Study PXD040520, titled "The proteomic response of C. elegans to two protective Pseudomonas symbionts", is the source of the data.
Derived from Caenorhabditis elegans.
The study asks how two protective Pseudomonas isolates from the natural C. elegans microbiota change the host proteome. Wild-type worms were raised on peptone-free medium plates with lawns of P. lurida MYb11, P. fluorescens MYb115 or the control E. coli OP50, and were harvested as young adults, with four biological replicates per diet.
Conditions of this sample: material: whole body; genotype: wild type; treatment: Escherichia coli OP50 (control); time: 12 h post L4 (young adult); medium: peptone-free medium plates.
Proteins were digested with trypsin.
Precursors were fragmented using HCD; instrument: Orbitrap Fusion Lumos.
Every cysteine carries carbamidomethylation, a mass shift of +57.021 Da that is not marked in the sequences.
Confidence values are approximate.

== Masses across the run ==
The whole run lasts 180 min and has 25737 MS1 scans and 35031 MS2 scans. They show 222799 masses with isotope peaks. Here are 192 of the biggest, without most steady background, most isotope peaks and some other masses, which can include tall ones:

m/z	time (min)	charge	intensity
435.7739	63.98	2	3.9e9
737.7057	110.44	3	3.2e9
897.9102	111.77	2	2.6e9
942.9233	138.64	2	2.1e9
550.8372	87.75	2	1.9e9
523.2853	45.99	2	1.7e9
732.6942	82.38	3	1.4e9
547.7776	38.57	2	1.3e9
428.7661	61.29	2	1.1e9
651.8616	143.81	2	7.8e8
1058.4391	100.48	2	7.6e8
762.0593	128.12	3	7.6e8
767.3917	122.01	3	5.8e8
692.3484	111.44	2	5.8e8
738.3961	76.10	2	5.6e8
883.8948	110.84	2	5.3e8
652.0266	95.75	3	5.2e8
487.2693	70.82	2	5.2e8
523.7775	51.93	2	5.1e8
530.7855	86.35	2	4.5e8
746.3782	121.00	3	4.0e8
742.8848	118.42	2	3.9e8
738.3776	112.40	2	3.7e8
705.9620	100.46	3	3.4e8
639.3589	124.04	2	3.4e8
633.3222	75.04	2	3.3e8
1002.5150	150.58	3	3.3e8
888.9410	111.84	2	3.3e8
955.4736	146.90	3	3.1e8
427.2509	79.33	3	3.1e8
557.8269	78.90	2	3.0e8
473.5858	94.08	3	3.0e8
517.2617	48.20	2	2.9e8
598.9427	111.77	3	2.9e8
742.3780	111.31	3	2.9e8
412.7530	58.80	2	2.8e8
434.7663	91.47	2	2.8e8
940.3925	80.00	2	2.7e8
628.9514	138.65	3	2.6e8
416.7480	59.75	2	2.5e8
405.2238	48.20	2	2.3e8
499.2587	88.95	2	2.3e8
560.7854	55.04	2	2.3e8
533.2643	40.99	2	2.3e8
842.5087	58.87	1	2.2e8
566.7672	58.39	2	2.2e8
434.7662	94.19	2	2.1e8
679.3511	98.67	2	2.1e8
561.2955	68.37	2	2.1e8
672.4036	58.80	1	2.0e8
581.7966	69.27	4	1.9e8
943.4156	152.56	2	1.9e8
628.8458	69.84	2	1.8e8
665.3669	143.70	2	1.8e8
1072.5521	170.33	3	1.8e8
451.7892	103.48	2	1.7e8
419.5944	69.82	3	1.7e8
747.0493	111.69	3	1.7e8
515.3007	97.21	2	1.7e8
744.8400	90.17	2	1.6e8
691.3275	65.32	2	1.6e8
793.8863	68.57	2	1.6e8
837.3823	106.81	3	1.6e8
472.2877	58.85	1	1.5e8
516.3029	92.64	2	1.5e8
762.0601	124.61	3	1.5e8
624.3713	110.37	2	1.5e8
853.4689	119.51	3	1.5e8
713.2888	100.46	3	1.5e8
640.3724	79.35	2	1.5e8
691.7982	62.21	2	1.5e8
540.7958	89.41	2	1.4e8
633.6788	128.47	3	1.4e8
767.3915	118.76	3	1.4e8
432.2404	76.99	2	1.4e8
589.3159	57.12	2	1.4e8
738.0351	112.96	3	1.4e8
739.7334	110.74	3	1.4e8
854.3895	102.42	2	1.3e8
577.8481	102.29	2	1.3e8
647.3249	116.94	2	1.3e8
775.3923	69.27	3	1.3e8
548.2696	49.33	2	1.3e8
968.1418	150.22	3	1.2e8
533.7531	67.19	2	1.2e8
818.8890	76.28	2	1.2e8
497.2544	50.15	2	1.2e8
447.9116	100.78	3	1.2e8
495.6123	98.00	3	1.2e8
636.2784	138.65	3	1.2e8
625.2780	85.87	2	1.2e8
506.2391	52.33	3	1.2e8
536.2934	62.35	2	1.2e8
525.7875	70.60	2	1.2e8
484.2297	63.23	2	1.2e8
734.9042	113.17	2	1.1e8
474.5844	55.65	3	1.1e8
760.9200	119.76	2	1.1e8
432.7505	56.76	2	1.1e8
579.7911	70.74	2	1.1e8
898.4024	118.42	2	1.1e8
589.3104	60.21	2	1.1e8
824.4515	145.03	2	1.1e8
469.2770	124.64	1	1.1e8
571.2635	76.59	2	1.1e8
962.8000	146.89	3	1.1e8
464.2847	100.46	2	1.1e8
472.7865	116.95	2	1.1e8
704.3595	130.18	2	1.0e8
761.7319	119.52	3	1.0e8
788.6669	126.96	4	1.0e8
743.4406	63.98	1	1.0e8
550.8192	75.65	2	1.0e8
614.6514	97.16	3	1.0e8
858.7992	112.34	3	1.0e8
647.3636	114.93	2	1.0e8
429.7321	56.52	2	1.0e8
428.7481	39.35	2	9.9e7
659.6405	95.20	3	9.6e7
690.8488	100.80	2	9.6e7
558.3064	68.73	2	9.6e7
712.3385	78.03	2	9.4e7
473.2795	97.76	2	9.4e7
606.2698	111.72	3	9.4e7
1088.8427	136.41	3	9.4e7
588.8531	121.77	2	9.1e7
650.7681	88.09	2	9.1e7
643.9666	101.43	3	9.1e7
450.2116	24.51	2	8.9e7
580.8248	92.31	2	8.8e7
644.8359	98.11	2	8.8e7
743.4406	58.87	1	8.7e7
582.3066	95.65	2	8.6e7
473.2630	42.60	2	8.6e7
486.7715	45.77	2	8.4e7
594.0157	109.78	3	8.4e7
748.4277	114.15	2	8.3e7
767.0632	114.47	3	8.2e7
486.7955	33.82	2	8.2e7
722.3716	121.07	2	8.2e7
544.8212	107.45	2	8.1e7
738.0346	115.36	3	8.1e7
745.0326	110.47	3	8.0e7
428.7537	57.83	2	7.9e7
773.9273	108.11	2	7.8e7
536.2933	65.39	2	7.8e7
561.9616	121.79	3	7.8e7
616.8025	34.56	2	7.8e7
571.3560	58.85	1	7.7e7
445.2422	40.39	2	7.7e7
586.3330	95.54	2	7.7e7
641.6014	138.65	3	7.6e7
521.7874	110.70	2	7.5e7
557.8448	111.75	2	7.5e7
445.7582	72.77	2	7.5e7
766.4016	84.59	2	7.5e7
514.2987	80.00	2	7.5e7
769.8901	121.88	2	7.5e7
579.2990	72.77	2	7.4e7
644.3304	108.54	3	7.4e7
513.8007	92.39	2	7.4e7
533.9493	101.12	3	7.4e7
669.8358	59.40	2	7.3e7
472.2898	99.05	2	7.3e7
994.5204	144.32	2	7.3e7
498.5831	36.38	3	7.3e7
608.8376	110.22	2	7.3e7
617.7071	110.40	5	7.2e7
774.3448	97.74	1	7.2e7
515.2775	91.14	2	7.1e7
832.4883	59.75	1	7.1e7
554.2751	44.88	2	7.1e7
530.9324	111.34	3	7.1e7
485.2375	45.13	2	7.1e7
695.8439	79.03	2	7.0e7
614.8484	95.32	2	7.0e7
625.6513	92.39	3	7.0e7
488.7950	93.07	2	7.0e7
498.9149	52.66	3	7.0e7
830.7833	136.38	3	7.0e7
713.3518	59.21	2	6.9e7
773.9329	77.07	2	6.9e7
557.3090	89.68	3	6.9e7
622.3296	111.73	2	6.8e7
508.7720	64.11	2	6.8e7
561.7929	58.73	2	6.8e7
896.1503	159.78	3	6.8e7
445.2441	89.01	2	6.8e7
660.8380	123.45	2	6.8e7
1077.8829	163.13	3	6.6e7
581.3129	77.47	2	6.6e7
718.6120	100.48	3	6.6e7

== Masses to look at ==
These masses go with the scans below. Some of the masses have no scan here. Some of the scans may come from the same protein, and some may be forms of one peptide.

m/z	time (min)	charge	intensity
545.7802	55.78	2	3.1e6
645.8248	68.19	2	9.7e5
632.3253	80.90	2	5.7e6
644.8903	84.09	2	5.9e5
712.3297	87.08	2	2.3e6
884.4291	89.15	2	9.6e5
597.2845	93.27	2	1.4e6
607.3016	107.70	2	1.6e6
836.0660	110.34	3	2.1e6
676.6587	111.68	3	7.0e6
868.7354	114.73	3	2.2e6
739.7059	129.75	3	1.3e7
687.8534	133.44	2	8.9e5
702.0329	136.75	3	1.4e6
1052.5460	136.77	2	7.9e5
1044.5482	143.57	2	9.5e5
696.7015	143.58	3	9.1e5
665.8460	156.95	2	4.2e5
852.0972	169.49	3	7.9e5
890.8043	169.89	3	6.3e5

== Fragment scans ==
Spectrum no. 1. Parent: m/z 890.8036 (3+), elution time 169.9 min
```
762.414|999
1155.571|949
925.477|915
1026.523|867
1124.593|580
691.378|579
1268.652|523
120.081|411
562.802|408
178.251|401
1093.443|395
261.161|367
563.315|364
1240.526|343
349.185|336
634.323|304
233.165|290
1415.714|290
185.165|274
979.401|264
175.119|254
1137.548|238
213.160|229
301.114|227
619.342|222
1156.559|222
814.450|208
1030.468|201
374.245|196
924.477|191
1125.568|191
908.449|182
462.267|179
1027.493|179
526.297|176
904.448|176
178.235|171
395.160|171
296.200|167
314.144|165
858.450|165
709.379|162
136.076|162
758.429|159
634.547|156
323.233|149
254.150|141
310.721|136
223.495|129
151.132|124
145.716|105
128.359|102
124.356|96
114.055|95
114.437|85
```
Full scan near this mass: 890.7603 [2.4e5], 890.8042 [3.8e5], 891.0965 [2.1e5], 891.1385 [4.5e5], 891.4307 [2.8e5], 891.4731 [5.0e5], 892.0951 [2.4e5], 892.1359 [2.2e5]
Proposed peptides:
1) LVAGGGAVETSLSLFLETYAQTLSSR | almost certain
From: T-complex protein 1 subunit alpha (cct-1, P41988)
Peak annotations:
175.119  y1
349.185  y3
462.267  y4
563.315  y5
691.378  y6
762.414  y7
925.477  y8
1026.523  y9
1155.571  y10
1268.652  y11
1415.714  y12
213.160  b2
526.297  b7
908.449  y8-NH3
1137.548  y10-H2O
924.477  b11-H2O
1124.593  b13-H2O
185.165  a2
233.165  int. LF-CO
261.161  int. LF
374.245  int. LFL
120.081  imm(F)
136.076  imm(Y)

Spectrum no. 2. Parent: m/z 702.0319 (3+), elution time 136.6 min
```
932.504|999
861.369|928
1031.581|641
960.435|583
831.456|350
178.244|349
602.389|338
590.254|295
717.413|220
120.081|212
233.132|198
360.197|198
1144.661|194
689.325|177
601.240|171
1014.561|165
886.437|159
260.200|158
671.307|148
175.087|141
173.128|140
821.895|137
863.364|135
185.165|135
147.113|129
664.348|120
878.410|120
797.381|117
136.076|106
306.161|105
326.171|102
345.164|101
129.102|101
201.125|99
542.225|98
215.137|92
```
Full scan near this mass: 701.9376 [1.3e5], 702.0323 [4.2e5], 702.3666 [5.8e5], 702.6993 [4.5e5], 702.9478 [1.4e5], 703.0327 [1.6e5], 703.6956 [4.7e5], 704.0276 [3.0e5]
Proposed peptides:
1) M[+15.9949]LVDDVGDVIVTNDGATILK | almost certain
From: T-complex protein 1 subunit alpha (cct-1, P41988)
Peak annotations:
147.113  y1
260.200  y2
602.389  y6
717.413  y7
831.456  y8
932.504  y9
1031.581  y10
1144.661  y11
360.197  b3
590.254  b5
689.325  b6
861.369  b8
960.435  b9
129.102  y1-H2O
1014.561  y10-NH3
671.307  b6-H2O
233.132  a2
173.128  int. VT-CO
201.125  int. VT

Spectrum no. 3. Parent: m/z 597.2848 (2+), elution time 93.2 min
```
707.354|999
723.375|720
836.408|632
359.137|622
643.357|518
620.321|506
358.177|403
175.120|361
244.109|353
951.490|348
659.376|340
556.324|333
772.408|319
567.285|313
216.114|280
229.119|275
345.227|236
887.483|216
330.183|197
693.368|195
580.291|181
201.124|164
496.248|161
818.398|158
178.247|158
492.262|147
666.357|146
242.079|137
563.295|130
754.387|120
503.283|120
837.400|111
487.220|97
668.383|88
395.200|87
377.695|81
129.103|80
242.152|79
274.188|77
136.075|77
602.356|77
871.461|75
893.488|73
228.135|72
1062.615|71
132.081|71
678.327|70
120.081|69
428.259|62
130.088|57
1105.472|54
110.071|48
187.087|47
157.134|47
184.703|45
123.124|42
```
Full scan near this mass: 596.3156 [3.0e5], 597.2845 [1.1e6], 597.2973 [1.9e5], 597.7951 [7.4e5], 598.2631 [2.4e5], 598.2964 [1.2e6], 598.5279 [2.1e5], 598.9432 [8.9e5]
Proposed peptides:
1) [-17.0265]-QFVESGAM[+15.9949]AVR | almost certain
From: T-complex protein 1 subunit alpha (cct-1, P41988)
Peak annotations:
175.120  y1
274.188  y2
345.227  y3
492.262  y4
563.295  y5
620.321  y6
707.354  y7
358.177  b3
487.220  b4
556.324  y6-CH4SO
643.357  y7-CH4SO
871.461  y9-CH4SO
242.079  b2-NH3
330.183  a3
120.081  imm(F)
Probable co-eluting peptide: GWDLGVATM[+15.9949]TK/2 at m/z 597.79, with b2 244.109, b3 359.137, y3 395.200, y4 496.248, y5 567.285, y7 723.375, y9 951.490

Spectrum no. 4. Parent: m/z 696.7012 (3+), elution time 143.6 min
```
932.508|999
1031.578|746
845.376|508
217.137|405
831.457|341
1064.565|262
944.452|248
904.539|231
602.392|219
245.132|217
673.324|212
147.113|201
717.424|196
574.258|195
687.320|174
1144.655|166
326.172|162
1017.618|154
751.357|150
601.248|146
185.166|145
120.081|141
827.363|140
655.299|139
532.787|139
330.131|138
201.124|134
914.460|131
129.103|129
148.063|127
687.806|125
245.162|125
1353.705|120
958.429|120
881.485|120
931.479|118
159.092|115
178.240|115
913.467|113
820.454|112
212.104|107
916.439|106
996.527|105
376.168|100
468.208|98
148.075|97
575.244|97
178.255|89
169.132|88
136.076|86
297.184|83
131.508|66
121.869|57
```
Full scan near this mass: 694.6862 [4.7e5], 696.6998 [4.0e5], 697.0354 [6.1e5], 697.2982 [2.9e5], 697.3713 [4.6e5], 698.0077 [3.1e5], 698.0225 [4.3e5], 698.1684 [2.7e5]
Relative to scan 2, this peptide measures about 15.99 Da lighter. Shared peaks include that scan's y1, y6, y7, y8, y9, y10 and y11. Moved by the same mass: that scan's b5 to 574.258, b6 to 673.324, b8 to 845.376, b9 to 944.452.
Proposed peptides:
1) MLVDDVGDVIVTNDGATILK | almost certain
From: T-complex protein 1 subunit alpha (cct-1, P41988)
Peak annotations:
147.113  y1
602.392  y6
717.424  y7
831.457  y8
932.508  y9
1031.578  y10
1144.655  y11
245.132  b2
574.258  b5
673.324  b6
845.376  b8
944.452  b9
129.103  y1-H2O
913.467  y18-H2O^2
655.299  b6-H2O
827.363  b8-H2O
217.137  a2
201.124  int. VT
330.131  int. VDD

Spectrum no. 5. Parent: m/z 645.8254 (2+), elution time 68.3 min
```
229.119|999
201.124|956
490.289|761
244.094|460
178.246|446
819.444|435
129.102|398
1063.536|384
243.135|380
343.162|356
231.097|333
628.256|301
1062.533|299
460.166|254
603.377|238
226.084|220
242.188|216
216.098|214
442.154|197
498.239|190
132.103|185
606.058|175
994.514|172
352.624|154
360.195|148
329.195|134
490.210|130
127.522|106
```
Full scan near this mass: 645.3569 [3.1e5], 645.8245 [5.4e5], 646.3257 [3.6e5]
Proposed peptides:
1) VENESEIKTEL | almost certain
From: Hypoxia up-regulated protein 1 (CELE_T24H7.2, Q22758)
Peak annotations:
132.103  y1
490.289  y4
603.377  y5
819.444  y7
1062.533  y9
229.119  b2
343.162  b3
243.135  y2-H2O
201.124  a2
216.098  int. EN-CO
226.084  int. EN-H2O
231.097  int. TE
242.188  int. IK
244.094  int. EN
460.166  int. ENES
1063.536  y9 13C

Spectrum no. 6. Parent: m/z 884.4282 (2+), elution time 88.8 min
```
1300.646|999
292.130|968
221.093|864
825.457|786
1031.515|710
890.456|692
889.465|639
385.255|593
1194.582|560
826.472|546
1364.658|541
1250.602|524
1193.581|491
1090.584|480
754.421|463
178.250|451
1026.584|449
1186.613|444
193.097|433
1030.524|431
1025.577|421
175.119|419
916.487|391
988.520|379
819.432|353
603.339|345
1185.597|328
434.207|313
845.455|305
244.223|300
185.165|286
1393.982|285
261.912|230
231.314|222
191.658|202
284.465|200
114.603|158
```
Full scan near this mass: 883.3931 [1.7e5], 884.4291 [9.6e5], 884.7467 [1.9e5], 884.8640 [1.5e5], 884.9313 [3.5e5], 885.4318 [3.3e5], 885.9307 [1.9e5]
Proposed peptides:
1) GYALNCTVASQAM[+15.9949]PLR | highly likely
From: T-complex protein 1 subunit alpha (cct-1, P41988)
Peak annotations:
175.119  y1
385.255  y3
603.339  y5
889.465  y8
988.520  y9
221.093  b2
292.130  b3
754.421  y7-CH4SO
825.457  y8-CH4SO
1025.577  y10-CH4SO
193.097  a2
1026.584  y10-CH4SO 13C

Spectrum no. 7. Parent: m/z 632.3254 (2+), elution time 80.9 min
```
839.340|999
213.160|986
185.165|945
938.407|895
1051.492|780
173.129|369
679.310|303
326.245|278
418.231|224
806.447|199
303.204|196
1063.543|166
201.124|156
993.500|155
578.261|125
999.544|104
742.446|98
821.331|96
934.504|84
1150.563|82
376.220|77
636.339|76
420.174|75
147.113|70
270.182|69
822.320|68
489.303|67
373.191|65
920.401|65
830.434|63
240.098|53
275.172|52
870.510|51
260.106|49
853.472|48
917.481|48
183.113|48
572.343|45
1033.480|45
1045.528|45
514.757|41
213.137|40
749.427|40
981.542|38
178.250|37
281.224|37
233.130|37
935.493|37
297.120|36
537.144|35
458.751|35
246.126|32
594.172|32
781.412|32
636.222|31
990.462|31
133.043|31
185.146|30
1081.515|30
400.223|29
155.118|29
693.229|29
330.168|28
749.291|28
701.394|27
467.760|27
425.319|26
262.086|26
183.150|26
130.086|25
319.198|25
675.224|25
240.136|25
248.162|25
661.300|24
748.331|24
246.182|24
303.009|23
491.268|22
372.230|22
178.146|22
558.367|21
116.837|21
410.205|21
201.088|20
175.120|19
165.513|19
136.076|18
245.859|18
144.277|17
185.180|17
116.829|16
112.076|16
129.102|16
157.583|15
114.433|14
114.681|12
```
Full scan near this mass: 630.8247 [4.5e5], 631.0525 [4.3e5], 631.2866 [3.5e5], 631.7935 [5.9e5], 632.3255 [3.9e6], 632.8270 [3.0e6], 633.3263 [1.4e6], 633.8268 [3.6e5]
Proposed peptides:
1) LVIVCTCN[+0.9840]GVK | almost certain
From: Fatty acid-binding protein homolog 9 (lbp-9, Q965W1)
Peak annotations:
147.113  y1
246.182  y2
303.204  y3
418.231  y4
578.261  y5
679.310  y6
839.340  y7
420.174  y7^2
938.407  y8
1051.492  y9
1150.563  y10
213.160  b2
326.245  b3
129.102  y1-H2O
130.086  y1-NH3
400.223  y4-H2O
661.300  y6-H2O
821.331  y7-H2O
822.320  y7-NH3
920.401  y8-H2O
1033.480  y9-H2O
185.165  a2
260.106  int. VC
262.086  int. CT
373.191  int. IVC
537.144  int. CTCN[+0.9840]
133.043  imm(C(cam))

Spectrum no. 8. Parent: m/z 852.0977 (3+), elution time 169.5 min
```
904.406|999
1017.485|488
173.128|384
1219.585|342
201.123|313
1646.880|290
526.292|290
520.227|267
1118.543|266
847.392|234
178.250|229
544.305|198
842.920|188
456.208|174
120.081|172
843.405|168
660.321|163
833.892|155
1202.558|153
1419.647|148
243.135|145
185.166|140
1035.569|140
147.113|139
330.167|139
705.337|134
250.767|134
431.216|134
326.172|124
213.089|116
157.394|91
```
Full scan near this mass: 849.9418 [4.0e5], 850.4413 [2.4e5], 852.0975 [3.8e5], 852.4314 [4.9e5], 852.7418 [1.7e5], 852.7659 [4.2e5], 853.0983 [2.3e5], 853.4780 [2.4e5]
Proposed peptides:
1) SLETLLETTFSLTTLGNNVDEEK | almost certain
From: Hypoxia up-regulated protein 1 (CELE_T24H7.2, Q22758)
Peak annotations:
147.113  y1
520.227  y4
847.392  y7
904.406  y8
1017.485  y9
1118.543  y10
1219.585  y11
201.123  b2
330.167  b3
431.216  b4
544.305  b5
1202.558  y11-NH3
526.292  b5-H2O
173.128  a2
243.135  int. LE
120.081  imm(F)

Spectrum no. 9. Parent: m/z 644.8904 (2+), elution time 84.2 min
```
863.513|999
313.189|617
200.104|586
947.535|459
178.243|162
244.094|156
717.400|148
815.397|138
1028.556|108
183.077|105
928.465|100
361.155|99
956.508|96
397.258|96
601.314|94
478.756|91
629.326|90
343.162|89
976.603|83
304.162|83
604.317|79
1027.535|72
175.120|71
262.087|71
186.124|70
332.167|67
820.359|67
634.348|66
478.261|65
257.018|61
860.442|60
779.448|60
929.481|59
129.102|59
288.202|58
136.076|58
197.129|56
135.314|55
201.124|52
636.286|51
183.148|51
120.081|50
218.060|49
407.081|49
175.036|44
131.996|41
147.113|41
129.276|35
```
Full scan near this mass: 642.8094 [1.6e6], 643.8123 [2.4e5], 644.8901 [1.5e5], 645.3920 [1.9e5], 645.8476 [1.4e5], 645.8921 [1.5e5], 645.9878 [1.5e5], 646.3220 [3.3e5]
Proposed peptides:
1) AQLIPQLQHLK | almost certain
From: T-complex protein 1 subunit alpha (cct-1, P41988)
Peak annotations:
147.113  y1
397.258  y3
863.513  y7
976.603  y8
200.104  b2
313.189  b3
129.102  y1-H2O
183.077  b2-NH3

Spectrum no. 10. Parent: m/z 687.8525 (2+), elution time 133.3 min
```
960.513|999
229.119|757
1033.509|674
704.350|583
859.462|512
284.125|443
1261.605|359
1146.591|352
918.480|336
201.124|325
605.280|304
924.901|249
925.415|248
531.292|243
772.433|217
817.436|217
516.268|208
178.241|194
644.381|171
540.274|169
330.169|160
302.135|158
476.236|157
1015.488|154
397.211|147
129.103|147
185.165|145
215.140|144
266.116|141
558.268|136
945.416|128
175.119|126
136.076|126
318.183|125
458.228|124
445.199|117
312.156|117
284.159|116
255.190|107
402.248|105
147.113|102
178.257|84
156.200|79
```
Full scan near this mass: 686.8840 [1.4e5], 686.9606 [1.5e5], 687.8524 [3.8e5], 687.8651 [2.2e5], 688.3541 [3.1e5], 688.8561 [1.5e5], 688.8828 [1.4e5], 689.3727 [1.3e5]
Proposed peptides:
1) IDIDTIVEEAEK | almost certain
From: Hypoxia up-regulated protein 1 (CELE_T24H7.2, Q22758)
Peak annotations:
147.113  y1
476.236  y4
605.280  y5
704.350  y6
817.436  y7
918.480  y8
1033.509  y9
1146.591  y10
1261.605  y11
229.119  b2
558.268  b5
129.103  y1-H2O
330.169  y3-NH3
458.228  y4-H2O
1015.488  y9-H2O
540.274  b5-H2O
201.124  a2
215.140  int. TI

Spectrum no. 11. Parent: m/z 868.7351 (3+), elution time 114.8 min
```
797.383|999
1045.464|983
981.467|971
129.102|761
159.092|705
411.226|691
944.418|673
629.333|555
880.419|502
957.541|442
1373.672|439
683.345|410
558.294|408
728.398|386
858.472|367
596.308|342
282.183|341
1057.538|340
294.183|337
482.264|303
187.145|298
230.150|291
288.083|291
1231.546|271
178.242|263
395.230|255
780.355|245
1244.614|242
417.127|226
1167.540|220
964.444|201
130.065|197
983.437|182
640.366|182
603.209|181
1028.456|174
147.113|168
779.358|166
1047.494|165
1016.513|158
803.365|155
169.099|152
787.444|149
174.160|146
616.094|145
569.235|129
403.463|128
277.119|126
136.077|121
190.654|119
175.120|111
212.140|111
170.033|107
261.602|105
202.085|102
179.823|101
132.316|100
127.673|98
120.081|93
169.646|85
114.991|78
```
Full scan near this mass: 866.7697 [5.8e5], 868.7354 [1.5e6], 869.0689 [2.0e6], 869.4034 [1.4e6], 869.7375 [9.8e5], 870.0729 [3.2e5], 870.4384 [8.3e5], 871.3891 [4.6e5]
Proposed peptides:
1) TKPALEFAVN[+0.9840]GDEWTM[+15.9949]NSNSTFK | highly likely
From: Fatty acid-binding protein homolog 9 (lbp-9, Q965W1)
Peak annotations:
147.113  y1
294.183  y2
395.230  y3
482.264  y4
596.308  y5
683.345  y6
797.383  y7
944.418  y8
1045.464  y9
1231.546  y10
230.150  b2
640.366  b6
787.444  b7
858.472  b8
957.541  b9
1244.614  b12
1373.672  b13
129.102  y1-H2O
779.358  y7-H2O
780.355  y7-NH3
880.419  y8-CH4SO
981.467  y9-CH4SO
1167.540  y10-CH4SO
212.140  b2-H2O
169.099  int. PA
277.119  int. EF
282.183  int. PAL
288.083  int. N[+0.9840]GD
411.226  int. PALE
417.127  int. N[+0.9840]GDE
558.294  int. PALEF
629.333  int. PALEFA
120.081  imm(F)
159.092  imm(W)

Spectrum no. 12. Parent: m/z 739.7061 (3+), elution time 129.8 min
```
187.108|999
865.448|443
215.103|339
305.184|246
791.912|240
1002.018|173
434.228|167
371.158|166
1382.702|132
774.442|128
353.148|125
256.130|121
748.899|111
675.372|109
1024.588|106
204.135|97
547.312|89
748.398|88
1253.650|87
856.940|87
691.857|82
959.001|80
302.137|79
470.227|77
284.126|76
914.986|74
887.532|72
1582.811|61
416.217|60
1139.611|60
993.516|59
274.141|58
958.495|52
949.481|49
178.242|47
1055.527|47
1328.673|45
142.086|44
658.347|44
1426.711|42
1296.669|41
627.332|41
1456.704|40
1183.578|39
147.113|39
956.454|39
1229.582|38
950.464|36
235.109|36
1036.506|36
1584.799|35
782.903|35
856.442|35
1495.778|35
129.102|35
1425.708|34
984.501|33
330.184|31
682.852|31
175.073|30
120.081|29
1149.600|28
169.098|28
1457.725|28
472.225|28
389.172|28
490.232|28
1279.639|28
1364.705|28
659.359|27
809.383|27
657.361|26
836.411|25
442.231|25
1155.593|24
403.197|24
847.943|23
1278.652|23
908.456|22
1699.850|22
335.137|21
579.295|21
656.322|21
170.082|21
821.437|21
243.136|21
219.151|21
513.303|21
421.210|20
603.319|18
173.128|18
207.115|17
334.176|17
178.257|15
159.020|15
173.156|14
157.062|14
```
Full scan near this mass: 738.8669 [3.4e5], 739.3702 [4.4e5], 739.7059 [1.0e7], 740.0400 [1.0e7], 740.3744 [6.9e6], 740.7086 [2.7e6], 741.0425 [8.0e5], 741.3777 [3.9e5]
Proposed peptides:
1) DVSSVFSIENDHLVQIETGK | almost certain
From: Fatty acid-binding protein homolog 9 (lbp-9, Q965W1)
Peak annotations:
147.113  y1
204.135  y2
305.184  y3
434.228  y4
547.312  y5
675.372  y6
774.442  y7
887.532  y8
1024.588  y9
1139.611  y10
1253.650  y11
627.332  y11^2
1382.702  y12
691.857  y12^2
1495.778  y13
748.398  y13^2
1582.811  y14
791.912  y14^2
865.448  y15^2
914.986  y16^2
958.495  y17^2
1002.018  y18^2
215.103  b2
302.137  b3
389.172  b4
129.102  y1-H2O
416.217  y4-H2O
657.361  y6-H2O
658.347  y6-NH3
1364.705  y12-H2O
682.852  y12-H2O^2
782.903  y14-H2O^2
856.442  y15-H2O^2
856.940  y15-NH3^2
949.481  y17-H2O^2
993.516  y18-NH3^2
284.126  b3-H2O
371.158  b4-H2O
470.227  b5-H2O
187.108  a2
274.141  a3
157.062  int. SS-H2O
175.073  int. SS
207.115  int. FS-CO
235.109  int. FS
243.136  int. IE
334.176  int. SVF
421.210  int. SSVF
120.081  imm(F)
748.899  y13^2 13C
959.001  y17^2 13C

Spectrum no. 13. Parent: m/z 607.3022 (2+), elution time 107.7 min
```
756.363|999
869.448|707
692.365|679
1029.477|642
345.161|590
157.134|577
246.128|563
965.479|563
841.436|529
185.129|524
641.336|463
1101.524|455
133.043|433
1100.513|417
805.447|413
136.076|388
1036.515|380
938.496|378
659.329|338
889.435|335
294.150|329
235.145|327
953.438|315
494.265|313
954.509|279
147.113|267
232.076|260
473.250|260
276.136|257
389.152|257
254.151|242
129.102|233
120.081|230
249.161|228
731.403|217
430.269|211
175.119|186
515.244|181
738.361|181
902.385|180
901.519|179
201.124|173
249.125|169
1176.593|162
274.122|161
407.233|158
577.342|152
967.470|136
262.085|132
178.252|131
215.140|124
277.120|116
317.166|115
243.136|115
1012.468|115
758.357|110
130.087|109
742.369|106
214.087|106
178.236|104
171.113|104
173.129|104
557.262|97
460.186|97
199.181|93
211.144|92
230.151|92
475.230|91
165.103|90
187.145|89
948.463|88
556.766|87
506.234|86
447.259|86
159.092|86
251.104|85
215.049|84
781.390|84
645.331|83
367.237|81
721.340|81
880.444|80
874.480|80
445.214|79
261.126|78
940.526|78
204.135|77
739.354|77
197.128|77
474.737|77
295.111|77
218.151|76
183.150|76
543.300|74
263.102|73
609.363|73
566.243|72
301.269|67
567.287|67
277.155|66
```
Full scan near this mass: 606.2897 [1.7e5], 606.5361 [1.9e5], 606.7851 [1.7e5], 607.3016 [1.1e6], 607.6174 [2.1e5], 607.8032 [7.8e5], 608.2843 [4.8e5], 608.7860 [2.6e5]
Proposed peptides:
1) IACLDFSLM[+15.9949]K | almost certain
From: T-complex protein 1 subunit alpha (cct-1, P41988)
Peak annotations:
147.113  y1
294.150  y2
407.233  y3
494.265  y4
641.336  y5
756.363  y6
869.448  y7
1029.477  y8
515.244  y8^2
1100.513  y9
185.129  b2
345.161  b3
129.102  y1-H2O
130.087  y1-NH3
230.151  y2-CH4SO
276.136  y2-H2O
277.120  y2-NH3
430.269  y4-CH4SO
692.365  y6-CH4SO
805.447  y7-CH4SO
965.479  y8-CH4SO
506.234  y8-H2O^2
1036.515  y9-CH4SO
157.134  a2
317.166  a3
389.152  int. CLD
460.186  int. ACLD
120.081  imm(F)
133.043  imm(C(cam))
1101.524  y9 13C

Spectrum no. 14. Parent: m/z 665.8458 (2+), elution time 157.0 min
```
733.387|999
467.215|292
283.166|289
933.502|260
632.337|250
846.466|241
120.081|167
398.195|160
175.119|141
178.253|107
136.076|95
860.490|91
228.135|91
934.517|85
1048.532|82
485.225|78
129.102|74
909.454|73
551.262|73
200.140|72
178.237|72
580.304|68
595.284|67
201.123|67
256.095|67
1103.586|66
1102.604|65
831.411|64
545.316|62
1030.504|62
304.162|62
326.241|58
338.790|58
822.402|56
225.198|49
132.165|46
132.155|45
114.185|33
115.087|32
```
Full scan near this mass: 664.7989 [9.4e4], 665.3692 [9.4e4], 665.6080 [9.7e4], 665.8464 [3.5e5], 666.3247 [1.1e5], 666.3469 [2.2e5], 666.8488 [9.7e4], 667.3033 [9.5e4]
Proposed peptides: unknown

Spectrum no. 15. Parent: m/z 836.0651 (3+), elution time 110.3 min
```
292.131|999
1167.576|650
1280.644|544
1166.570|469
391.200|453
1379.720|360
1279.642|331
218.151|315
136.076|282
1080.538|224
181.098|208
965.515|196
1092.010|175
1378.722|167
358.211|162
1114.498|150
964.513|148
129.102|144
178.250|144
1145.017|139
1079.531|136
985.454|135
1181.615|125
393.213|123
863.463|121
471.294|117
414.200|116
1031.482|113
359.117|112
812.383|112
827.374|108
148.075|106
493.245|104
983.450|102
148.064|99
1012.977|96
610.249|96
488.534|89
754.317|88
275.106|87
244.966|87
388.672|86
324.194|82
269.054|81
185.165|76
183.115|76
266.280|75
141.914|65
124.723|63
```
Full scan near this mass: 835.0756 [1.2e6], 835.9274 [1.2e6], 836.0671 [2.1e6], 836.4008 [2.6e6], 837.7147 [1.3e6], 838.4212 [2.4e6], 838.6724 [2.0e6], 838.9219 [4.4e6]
Proposed peptides:
1) [-17.0265]-QVLSANAEHFAQIESAHEDIDAK | highly likely
From: Hypoxia up-regulated protein 1 (CELE_T24H7.2, Q22758)
Peak annotations:
218.151  y2
827.374  y7
414.200  y7^2
985.454  y9
1114.498  y10
1012.977  y18^2
1092.010  y20^2
324.194  b3
1145.017  b21^2
129.102  y1-H2O
393.213  b4-H2O
183.115  a2

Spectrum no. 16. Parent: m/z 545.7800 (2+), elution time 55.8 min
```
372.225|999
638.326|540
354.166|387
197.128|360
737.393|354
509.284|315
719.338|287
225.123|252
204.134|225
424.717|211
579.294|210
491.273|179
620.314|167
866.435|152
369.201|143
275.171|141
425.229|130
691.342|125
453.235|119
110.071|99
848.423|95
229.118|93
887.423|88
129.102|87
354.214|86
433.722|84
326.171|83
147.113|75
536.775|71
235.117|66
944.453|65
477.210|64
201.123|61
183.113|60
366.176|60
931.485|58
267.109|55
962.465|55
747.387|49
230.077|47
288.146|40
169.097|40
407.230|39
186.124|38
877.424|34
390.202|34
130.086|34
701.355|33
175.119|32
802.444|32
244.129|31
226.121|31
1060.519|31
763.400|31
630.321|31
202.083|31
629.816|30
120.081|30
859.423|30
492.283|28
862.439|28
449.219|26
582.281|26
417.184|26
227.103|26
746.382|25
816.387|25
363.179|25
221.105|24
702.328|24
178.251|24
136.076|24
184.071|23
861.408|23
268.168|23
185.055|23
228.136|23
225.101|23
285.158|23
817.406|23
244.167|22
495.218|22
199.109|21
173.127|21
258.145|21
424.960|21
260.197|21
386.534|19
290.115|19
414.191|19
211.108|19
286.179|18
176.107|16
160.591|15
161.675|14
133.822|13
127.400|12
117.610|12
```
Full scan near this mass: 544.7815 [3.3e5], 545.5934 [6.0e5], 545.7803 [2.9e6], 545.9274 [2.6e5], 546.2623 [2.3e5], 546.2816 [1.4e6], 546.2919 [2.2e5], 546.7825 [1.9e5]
Proposed peptides:
1) [-17.0265]-QLEVEHPAGK | almost certain
From: T-complex protein 1 subunit alpha (cct-1, P41988)
Peak annotations:
147.113  y1
204.134  y2
275.171  y3
372.225  y4
509.284  y5
638.326  y6
737.393  y7
369.201  y7^2
866.435  y8
433.722  y8^2
225.123  b2
354.166  b3
453.235  b4
582.281  b5
719.338  b6
816.387  b7
887.423  b8
944.453  b9
129.102  y1-H2O
130.086  y1-NH3
186.124  y2-H2O
258.145  y3-NH3
354.214  y4-H2O
620.314  y6-H2O
848.423  y8-H2O
424.717  y8-H2O^2
197.128  a2
326.171  a3
691.342  a6
536.775  precursor-H2O^2
169.097  int. PA
201.123  int. EV-CO
211.108  int. EV-H2O
226.121  int. PAG
229.118  int. EV
235.117  int. HP
267.109  int. EH
363.179  int. HPAG
366.176  int. VEH
495.218  int. EVEH
110.071  imm(H)

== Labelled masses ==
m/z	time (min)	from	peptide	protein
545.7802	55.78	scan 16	[-17.0265]-QLEVEHPAGK	cct-1
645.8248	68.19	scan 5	VENESEIKTEL	Hypoxia up-regulated protein 1 (Q22758)
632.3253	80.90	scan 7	LVIVCTCN[+0.9840]GVK	lbp-9
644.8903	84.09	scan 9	AQLIPQLQHLK	cct-1
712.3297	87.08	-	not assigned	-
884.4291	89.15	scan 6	GYALNCTVASQAM[+15.9949]PLR	cct-1
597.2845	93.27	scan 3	[-17.0265]-QFVESGAM[+15.9949]AVR	cct-1
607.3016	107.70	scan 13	IACLDFSLM[+15.9949]K	cct-1
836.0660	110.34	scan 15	[-17.0265]-QVLSANAEHFAQIESAHEDIDAK	Hypoxia up-regulated protein 1 (Q22758)
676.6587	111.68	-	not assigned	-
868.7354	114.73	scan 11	TKPALEFAVN[+0.9840]GDEWTM[+15.9949]NSNSTFK	lbp-9
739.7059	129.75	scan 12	DVSSVFSIENDHLVQIETGK	lbp-9
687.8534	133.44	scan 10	IDIDTIVEEAEK	Hypoxia up-regulated protein 1 (Q22758)
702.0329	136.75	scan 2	M[+15.9949]LVDDVGDVIVTNDGATILK	cct-1
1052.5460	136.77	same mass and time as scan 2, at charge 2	M[+15.9949]LVDDVGDVIVTNDGATILK	cct-1
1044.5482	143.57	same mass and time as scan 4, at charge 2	MLVDDVGDVIVTNDGATILK	cct-1
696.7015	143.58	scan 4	MLVDDVGDVIVTNDGATILK	cct-1
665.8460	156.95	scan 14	not assigned	-
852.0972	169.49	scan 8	SLETLLETTFSLTTLGNNVDEEK	Hypoxia up-regulated protein 1 (Q22758)
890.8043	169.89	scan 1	LVAGGGAVETSLSLFLETYAQTLSSR	cct-1

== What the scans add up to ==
- Scans 1, 2, 3, 4, 6, 9, 13 and 16: 7 peptides of T-complex protein 1 subunit alpha (cct-1, P41988). These scans cover residues 48-77, 216-231, 237-246, 302-312, 411-436 and 477-487 of its 549 residues.
- Scans 5, 8, 10 and 15: 4 peptides of Hypoxia up-regulated protein 1 (CELE_T24H7.2, Q22758). These scans cover residues 307-329, 782-804, 882-893 and 915-925 of its 925 residues.
- Scans 7, 11 and 12: 3 peptides of Fatty acid-binding protein homolog 9 (lbp-9, Q965W1). These scans cover residues 54-76, 97-116 and 133-143 of its 152 residues.